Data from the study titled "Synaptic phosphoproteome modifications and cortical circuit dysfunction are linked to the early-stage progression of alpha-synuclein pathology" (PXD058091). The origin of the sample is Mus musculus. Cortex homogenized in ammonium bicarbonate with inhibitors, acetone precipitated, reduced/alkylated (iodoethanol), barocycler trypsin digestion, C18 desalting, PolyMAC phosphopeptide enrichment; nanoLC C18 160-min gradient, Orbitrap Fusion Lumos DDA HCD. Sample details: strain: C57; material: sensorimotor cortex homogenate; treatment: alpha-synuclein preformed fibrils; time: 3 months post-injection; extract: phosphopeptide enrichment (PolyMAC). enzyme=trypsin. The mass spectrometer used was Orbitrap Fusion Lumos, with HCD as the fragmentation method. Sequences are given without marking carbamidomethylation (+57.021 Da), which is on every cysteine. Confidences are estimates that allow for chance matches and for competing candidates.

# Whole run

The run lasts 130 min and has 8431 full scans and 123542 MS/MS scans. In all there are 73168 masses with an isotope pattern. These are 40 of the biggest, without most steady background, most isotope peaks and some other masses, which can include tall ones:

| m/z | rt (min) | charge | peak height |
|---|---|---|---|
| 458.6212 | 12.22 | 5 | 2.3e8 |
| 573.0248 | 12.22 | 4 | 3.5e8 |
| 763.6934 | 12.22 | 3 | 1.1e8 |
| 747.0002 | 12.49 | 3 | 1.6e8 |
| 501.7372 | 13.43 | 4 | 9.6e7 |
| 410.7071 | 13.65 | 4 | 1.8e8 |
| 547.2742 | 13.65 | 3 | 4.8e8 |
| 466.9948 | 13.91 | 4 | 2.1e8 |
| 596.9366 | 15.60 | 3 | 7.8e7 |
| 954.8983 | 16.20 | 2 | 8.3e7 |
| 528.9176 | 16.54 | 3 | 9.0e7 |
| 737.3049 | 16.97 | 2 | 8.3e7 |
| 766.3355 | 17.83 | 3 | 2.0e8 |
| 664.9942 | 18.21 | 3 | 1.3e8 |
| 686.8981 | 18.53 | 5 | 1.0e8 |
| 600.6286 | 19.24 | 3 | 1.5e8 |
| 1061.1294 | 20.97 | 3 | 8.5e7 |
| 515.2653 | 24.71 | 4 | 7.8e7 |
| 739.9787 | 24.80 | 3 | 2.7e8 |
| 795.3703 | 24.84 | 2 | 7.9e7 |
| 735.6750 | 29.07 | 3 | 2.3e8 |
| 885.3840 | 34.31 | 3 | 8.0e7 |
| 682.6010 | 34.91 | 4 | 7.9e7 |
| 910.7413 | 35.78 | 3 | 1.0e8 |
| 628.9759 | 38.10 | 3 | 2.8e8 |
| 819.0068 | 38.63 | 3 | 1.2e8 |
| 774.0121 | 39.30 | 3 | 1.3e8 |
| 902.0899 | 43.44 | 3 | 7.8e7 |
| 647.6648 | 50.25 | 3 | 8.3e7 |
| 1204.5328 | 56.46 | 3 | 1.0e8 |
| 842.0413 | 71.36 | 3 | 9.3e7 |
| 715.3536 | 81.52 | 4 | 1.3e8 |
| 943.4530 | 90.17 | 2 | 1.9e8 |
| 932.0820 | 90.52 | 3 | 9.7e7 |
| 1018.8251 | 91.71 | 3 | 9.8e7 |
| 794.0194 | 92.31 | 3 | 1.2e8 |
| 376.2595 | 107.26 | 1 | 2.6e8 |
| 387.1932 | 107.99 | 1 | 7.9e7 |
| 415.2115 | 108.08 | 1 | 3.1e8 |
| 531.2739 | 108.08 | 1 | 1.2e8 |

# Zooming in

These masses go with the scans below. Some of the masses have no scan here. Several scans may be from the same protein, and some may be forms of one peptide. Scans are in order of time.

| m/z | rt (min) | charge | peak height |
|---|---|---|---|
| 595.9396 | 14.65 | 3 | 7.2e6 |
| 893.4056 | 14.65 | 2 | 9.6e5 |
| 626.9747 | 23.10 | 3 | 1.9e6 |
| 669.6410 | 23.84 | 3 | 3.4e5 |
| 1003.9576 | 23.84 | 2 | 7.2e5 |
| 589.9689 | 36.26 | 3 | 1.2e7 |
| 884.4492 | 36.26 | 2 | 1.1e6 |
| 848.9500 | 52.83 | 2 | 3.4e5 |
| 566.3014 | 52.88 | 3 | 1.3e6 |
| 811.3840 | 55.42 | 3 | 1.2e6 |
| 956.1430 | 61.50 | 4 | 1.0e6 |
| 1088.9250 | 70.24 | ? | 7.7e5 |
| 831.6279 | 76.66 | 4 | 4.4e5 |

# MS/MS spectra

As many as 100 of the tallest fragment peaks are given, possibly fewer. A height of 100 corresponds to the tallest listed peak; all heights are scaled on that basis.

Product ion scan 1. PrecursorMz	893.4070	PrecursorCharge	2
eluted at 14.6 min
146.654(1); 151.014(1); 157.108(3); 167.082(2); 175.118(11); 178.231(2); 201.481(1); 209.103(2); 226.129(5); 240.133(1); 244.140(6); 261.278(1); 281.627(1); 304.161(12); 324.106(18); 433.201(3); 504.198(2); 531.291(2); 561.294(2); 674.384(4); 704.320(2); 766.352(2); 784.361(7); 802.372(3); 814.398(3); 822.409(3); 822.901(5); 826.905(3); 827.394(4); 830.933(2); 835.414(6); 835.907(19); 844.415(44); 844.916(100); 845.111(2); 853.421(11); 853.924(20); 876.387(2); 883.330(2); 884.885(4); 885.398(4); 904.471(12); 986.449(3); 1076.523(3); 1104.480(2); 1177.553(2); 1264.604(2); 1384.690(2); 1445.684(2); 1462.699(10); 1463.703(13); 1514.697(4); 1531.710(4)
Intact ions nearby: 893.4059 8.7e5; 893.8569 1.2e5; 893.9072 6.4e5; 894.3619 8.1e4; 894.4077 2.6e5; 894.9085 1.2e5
Candidate sequences:
1) RS[Phospho]PTSTGDTELKEER, firm, 99%
Protein: MAP/microtubule affinity-regulating kinase 4 (Mark4, Q8CIP4)
What each peak is:
* 175.12 = y1
* 304.16 = y2
* 433.20 = y3
* 561.29 = y4
* 674.38 = y5
* 904.47 = y7
* 1076.52 = y9
* 1177.55 = y10
* 1264.60 = y11
* 1462.70 = y13
* 324.11 = b2
* 157.11 = y1-18
* 1445.68 = y13-17
* 1531.71 = y14-98
* 766.35 = y14-98^2
* 226.13 = b2-98
* 504.20 = b4-18
* 784.36 = b8-98
* 885.40 = b9-98
* 1384.69 = b13-98
* 844.42 = precursor-98^2
* 884.89 = precursor-17^2
* 1463.70 = y13 iso1

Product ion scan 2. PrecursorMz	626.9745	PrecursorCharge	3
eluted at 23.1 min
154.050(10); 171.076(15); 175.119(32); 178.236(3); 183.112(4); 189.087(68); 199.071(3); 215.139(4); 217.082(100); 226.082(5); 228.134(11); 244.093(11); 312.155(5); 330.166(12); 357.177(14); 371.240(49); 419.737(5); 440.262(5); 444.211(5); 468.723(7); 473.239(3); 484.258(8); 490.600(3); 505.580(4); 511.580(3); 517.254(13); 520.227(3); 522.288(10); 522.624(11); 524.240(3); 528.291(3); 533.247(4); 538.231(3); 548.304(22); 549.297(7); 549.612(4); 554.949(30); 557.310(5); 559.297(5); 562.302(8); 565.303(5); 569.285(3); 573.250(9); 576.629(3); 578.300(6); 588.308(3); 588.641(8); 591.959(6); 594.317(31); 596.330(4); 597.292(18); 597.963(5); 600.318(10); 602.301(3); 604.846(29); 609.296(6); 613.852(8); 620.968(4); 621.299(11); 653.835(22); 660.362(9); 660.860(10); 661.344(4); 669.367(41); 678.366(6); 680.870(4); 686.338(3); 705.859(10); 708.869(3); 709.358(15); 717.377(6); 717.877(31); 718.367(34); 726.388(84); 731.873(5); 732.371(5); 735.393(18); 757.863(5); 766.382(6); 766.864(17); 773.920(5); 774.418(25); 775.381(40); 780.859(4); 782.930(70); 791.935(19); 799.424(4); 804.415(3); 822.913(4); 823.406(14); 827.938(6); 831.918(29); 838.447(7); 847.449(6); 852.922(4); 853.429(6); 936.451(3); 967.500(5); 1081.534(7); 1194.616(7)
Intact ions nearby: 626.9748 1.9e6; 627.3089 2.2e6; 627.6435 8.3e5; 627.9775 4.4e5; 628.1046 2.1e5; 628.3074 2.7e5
Candidate sequences:
1) SELNEIKENQRS[Phospho]PVR, firm, 99%
Protein: Peptidyl-prolyl cis-trans isomerase G (Ppig, A2AR02)
What each peak is:
* 175.12 = y1
* 371.24 = y3
* 538.23 = y4
* 936.45 = y7
* 468.72 = y7^2
* 533.25 = y8^2
* 597.29 = y9^2
* 653.84 = y10^2
* 718.37 = y11^2
* 775.38 = y12^2
* 517.25 = y12^3
* 831.92 = y13^2
* 554.95 = y13^3
* 597.96 = y14^3
* 217.08 = b2
* 330.17 = b3
* 444.21 = b4
* 573.25 = b5
* 686.34 = b6
* 440.26 = y4-98
* 520.23 = y4-18
* 419.74 = y7-98^2
* 967.50 = y8-98
* 484.26 = y8-98^2
* 524.24 = y8-18^2
* 548.30 = y9-98^2
* 604.85 = y10-98^2
* 669.37 = y11-98^2
* 709.36 = y11-18^2
* 726.39 = y12-98^2
* 766.38 = y12-18^2
* 766.86 = y12-17^2
* 782.93 = y13-98^2
* 822.91 = y13-18^2
* 823.41 = y13-17^2
* 847.45 = y14-98^2
* 199.07 = b2-18
* 312.16 = b3-18
* 705.86 = b12-98^2
* 189.09 = a2
* 594.32 = precursor-98^3
* 620.97 = precursor-18^3
* 621.30 = precursor-17^3
* 226.08 = internal NE-18
* 228.13 = internal LN
* 244.09 = internal NE
* 357.18 = internal ELN

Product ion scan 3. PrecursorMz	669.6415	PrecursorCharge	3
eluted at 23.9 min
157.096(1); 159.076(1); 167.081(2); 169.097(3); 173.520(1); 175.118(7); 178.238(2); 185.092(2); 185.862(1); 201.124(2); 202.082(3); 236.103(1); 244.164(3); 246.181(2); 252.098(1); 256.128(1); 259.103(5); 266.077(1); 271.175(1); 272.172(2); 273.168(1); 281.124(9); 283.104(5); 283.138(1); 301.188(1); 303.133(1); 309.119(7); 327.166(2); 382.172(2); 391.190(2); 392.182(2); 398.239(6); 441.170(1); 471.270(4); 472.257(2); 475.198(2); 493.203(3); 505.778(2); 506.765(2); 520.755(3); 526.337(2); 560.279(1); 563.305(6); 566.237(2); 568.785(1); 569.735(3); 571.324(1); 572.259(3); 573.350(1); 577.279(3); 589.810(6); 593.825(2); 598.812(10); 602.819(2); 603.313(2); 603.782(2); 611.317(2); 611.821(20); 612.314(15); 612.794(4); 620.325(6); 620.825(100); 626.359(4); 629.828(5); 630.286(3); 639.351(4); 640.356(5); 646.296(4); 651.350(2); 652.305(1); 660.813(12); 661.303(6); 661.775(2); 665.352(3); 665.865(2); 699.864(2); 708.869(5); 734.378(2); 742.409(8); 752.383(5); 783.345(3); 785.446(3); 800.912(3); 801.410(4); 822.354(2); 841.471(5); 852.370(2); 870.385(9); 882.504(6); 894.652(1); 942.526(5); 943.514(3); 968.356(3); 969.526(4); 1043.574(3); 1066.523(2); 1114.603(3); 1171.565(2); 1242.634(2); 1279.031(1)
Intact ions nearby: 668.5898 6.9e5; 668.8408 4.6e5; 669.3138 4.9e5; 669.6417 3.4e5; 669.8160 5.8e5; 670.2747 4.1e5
Candidate sequences:
1) [Gln->pyro-Glu]-QAS[Phospho]GPSSSGAATTVSEKPGPK, good, 90%
Protein: CAP-Gly domain-containing linker protein 2 (Clip2, Q9Z0H8)
What each peak is:
* 244.16 = y2
* 301.19 = y3
* 398.24 = y4
* 526.34 = y5
* 742.41 = y7
* 841.47 = y8
* 942.53 = y9
* 1043.57 = y10
* 1114.60 = y11
* 665.35 = y14^2
* 708.87 = y15^2
* 752.38 = y16^2
* 800.91 = y17^2
* 699.86 = y15-18^2
* 252.10 = b3-98
* 309.12 = b4-98
* 493.20 = b6-98
* 801.41 = y17^2 iso1

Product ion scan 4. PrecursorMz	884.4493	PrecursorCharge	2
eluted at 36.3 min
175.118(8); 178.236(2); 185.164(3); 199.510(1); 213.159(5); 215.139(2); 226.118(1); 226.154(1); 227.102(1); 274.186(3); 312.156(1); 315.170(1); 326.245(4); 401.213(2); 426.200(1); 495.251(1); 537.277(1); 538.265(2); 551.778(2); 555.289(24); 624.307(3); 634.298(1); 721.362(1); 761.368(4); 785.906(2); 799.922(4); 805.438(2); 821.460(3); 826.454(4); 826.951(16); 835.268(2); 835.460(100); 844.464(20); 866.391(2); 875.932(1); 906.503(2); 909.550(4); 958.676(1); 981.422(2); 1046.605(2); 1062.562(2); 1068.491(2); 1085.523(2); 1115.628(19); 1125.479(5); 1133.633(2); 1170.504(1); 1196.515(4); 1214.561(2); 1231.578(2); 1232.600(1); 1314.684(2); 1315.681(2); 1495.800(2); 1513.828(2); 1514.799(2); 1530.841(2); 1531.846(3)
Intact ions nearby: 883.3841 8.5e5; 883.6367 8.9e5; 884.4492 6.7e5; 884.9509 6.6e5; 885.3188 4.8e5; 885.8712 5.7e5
Candidate sequences:
1) VLLLEANRHS[Phospho]PGPER, firm, 99%
Protein: CAP-Gly domain-containing linker protein 2 (Clip2, Q9Z0H8)
What each peak is:
* 175.12 = y1
* 401.21 = y3
* 555.29 = y5
* 213.16 = b2
* 326.25 = b3
* 909.55 = b8
* 1046.61 = b9
* 537.28 = y5-18
* 538.27 = y5-17
* 624.31 = y6-98
* 761.37 = y7-98
* 551.78 = y10-98^2
* 1231.58 = y11-98
* 1115.63 = b10-98
* 1495.80 = b14-98
* 185.16 = a2
* 835.46 = precursor-98^2
* 875.93 = precursor-17^2
* 227.10 = internal PE

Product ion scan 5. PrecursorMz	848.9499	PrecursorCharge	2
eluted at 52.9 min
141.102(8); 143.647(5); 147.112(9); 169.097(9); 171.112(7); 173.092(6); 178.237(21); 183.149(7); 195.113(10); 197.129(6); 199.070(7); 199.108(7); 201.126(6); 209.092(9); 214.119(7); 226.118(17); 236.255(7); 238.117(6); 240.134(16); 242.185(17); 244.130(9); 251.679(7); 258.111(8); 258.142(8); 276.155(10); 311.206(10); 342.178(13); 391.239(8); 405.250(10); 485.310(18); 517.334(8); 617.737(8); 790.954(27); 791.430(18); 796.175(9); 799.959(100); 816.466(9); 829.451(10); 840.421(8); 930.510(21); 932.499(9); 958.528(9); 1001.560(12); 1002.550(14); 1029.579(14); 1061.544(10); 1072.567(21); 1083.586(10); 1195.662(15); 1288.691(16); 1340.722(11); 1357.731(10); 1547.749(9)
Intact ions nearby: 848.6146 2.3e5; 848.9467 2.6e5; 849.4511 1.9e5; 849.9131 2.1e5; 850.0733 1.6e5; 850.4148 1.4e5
Candidate sequences:
1) KIS[Phospho]GTTALQEALKEK, good, 90%
2) KISGTT[Phospho]ALQEALKEK, speculative, 5%
Protein: CAP-Gly domain-containing linker protein 2 (Clip2, Q9Z0H8) (or a close relative)
What each peak is under the best match:
* 147.11 = y1
* 276.16 = y2
* 517.33 = y4
* 1029.58 = y9
* 1288.69 = y12
* 242.19 = b2
* 258.14 = y2-18
* 1357.73 = y13-98
* 311.21 = b3-98
* 1195.66 = b12-98
* 799.96 = precursor-98^2
* 840.42 = precursor-17^2

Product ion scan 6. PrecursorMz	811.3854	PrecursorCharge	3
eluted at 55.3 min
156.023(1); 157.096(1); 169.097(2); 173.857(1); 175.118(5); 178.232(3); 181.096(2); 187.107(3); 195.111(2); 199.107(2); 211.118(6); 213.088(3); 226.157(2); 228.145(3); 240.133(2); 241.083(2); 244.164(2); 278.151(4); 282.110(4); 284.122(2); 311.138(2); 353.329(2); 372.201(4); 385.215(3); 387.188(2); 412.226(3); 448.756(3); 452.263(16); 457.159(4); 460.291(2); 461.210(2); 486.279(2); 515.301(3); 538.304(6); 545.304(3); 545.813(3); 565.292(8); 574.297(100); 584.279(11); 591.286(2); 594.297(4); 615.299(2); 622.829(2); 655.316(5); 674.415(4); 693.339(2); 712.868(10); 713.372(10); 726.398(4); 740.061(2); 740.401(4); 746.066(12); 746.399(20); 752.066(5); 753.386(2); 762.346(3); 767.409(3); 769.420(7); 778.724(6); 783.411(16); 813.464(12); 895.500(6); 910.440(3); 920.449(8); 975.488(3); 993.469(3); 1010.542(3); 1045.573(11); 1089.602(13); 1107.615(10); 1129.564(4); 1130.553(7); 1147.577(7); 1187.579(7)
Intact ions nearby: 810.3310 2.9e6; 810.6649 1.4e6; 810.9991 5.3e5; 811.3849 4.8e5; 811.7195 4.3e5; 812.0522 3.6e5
Candidate sequences:
1) ARPRPLPDEDPPT[Phospho]PSIASLS[Phospho]R, tentative, 40%
2) ARPRPLPDEDPPT[Phospho]PSIAS[Phospho]LSR, tentative, 40%
3) ARPRPLPDEDPPT[Phospho]PS[Phospho]IASLSR, speculative, 5%
Protein: Gastrin/cholecystokinin type B receptor (Cckbr, P56481)
What each peak is under the best match:
* 175.12 = y1
* 910.44 = y8
* 228.15 = b2
* 452.26 = b8^2
* 1147.58 = b10
* 574.30 = b10^2
* 622.83 = b11^2
* 515.30 = y5-98
* 993.47 = y9-98
* 1187.58 = y11-98
* 594.30 = y11-98^2
* 211.12 = b2-17
* 674.42 = b6-17
* 1129.56 = b10-18
* 1130.55 = b10-17
* 565.29 = b10-18^2
* 712.87 = b13-98^2
* 778.72 = precursor-98^3
* 195.11 = internal PP
* 213.09 = internal PD
* 457.16 = internal PDED
* 713.37 = b13-98^2 iso1

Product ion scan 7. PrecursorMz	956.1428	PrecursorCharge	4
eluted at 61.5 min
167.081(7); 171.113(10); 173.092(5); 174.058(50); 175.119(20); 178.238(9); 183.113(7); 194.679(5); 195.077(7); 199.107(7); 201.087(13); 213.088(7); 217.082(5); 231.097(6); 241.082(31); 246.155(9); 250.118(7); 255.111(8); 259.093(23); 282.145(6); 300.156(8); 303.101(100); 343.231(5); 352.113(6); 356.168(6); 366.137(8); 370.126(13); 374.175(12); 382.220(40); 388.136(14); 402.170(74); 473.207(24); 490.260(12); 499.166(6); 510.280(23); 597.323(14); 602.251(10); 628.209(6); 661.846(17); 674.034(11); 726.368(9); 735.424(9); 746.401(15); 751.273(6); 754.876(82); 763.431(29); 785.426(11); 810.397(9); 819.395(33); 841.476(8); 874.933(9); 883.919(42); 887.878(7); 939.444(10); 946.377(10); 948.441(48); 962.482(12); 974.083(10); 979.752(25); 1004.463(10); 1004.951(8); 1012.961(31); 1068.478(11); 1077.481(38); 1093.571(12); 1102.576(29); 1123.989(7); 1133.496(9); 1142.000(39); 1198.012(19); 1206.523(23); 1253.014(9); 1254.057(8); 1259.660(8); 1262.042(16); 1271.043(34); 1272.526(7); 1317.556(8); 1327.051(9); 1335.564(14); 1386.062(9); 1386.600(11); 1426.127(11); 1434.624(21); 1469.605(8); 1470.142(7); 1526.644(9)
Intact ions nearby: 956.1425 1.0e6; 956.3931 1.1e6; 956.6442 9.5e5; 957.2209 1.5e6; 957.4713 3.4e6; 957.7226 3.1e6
Candidate sequences:
1) [Acetyl]-MEVAEANS[Phospho]PTEEEEEEEEEGEETISEPRPHTR, firm, 98%
Protein: BRISC and BRCA1-A complex member 1 (Babam1, Q3UI43)
What each peak is:
* 175.12 = y1
* 510.28 = y4
* 763.43 = y6
* 382.22 = y6^2
* 490.26 = y8^2
* 597.32 = y10^2
* 661.85 = y11^2
* 726.37 = y12^2
* 754.88 = y13^2
* 819.40 = y14^2
* 883.92 = y15^2
* 948.44 = y16^2
* 1012.96 = y17^2
* 1077.48 = y18^2
* 1142.00 = y19^2
* 1206.52 = y20^2
* 1271.04 = y21^2
* 1335.56 = y22^2
* 1434.62 = y24^2
* 174.06 = b1
* 303.10 = b2
* 402.17 = b3
* 473.21 = b4
* 602.25 = b5
* 746.40 = y6-17
* 962.48 = y8-17
* 810.40 = y14-18^2
* 939.44 = y16-18^2
* 1068.48 = y18-18^2
* 1133.50 = y19-17^2
* 1198.01 = y20-17^2
* 1262.04 = y21-18^2
* 1327.05 = y22-17^2
* 374.18 = a3
* 171.11 = internal VA
* 173.09 = internal AE-28
* 199.11 = internal PT
* 201.09 = internal AE
* 213.09 = internal TE-18
* 217.08 = internal SE
* 231.10 = internal TE
* 241.08 = internal EE-18
* 259.09 = internal EE
* 282.15 = internal EVA-18
* 300.16 = internal EVA
* 370.13 = internal EEE-18
* 388.14 = internal EEE

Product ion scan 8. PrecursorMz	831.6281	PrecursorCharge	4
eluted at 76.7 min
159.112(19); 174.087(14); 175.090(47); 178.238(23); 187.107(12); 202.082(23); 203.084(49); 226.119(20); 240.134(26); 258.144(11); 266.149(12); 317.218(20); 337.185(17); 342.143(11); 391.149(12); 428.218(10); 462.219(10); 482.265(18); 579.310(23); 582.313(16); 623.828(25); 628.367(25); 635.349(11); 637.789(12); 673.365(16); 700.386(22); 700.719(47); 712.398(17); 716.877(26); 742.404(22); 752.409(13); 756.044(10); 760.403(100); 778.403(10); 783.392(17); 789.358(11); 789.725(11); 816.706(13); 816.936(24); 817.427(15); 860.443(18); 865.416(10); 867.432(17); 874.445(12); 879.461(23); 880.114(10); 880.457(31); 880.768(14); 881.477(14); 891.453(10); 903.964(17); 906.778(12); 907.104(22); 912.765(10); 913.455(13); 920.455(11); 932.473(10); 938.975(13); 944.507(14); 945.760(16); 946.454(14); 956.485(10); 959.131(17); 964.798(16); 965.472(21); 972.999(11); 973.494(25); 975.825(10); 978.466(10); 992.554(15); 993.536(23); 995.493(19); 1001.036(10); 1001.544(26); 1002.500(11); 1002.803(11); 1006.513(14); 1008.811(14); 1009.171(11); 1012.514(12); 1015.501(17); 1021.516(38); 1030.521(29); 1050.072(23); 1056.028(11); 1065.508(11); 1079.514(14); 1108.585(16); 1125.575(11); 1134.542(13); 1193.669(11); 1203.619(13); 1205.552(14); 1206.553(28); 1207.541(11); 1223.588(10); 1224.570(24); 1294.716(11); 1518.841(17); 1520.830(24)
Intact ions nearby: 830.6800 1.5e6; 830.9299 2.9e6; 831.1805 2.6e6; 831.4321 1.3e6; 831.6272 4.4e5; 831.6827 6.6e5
Candidate sequences:
1) MAMGVSALTHS[Phospho]PSS[Phospho]SSISSVSSVASSVGGRPSR, speculative, 25%
2) MAMGVS[Phospho]ALTHSPSS[Phospho]SSISSVSSVASSVGGRPSR, speculative, 15%
3) MAMGVSALTHS[Phospho]PS[Phospho]SSSISSVSSVASSVGGRPSR, speculative, 15%
4) MAMGVS[Phospho]ALTHSPS[Phospho]SSSISSVSSVASSVGGRPSR, speculative, 10%
Protein: CAP-Gly domain-containing linker protein 2 (Clip2, Q9Z0H8), if the peptide is right
What each peak is under the best match:
* 623.83 = y13^2
* 673.37 = y14^2
* 716.88 = y15^2
* 760.40 = y16^2
* 816.94 = y17^2
* 860.44 = y18^2
* 903.96 = y19^2
* 1079.51 = y22^2
* 978.47 = y29^3
* 203.08 = b2
* 391.15 = b4
* 956.49 = y10-17
* 1030.52 = y22-98^2
* 175.09 = a2
* 240.13 = internal VSA-18
* 258.14 = internal VSA

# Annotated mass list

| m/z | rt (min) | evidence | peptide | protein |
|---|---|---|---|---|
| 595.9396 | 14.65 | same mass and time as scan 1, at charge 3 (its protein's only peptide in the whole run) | RS[Phospho]PTSTGDTELKEER | Mark4 (rests on one peptide) |
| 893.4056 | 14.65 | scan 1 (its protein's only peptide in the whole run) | RS[Phospho]PTSTGDTELKEER | Mark4 (rests on one peptide) |
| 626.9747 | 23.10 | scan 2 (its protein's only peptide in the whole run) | SELNEIKENQRS[Phospho]PVR | Ppig (rests on one peptide) |
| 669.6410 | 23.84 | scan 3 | [Gln->pyro-Glu]-QAS[Phospho]GPSSSGAATTVSEKPGPK | Clip2 |
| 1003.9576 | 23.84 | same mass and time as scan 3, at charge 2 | [Gln->pyro-Glu]-QAS[Phospho]GPSSSGAATTVSEKPGPK | Clip2 |
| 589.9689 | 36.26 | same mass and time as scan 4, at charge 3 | VLLLEANRHS[Phospho]PGPER | Clip2 |
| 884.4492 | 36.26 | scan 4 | VLLLEANRHS[Phospho]PGPER | Clip2 |
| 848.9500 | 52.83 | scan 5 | KIS[Phospho]GTTALQEALKEK (site uncertain) | Clip2 (or a close relative) |
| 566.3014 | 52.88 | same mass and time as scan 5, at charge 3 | KIS[Phospho]GTTALQEALKEK (site uncertain) | Clip2 (or a close relative) |
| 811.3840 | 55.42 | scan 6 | ARPRPLPDEDPPT[Phospho]PSIASLS[Phospho]R (site uncertain) | Cckbr |
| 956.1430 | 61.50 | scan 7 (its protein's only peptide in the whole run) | [Acetyl]-MEVAEANS[Phospho]PTEEEEEEEEEGEETISEPRPHTR | Babam1 (rests on one peptide) |
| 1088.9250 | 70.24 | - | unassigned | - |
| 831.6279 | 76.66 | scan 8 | MAMGVSALTHS[Phospho]PSS[Phospho]SSISSVSSVASSVGGRPSR (only a guess) | Clip2, if the peptide is right |

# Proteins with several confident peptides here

- Scans 3, 4 and 5: 3 peptides of CAP-Gly domain-containing linker protein 2 (Clip2, Q9Z0H8). These scans cover residues 48-68, 351-365 and 915-929 of its 1047 residues. 1 of the peptides could also come from a close relative. Scan 8 may belong here too.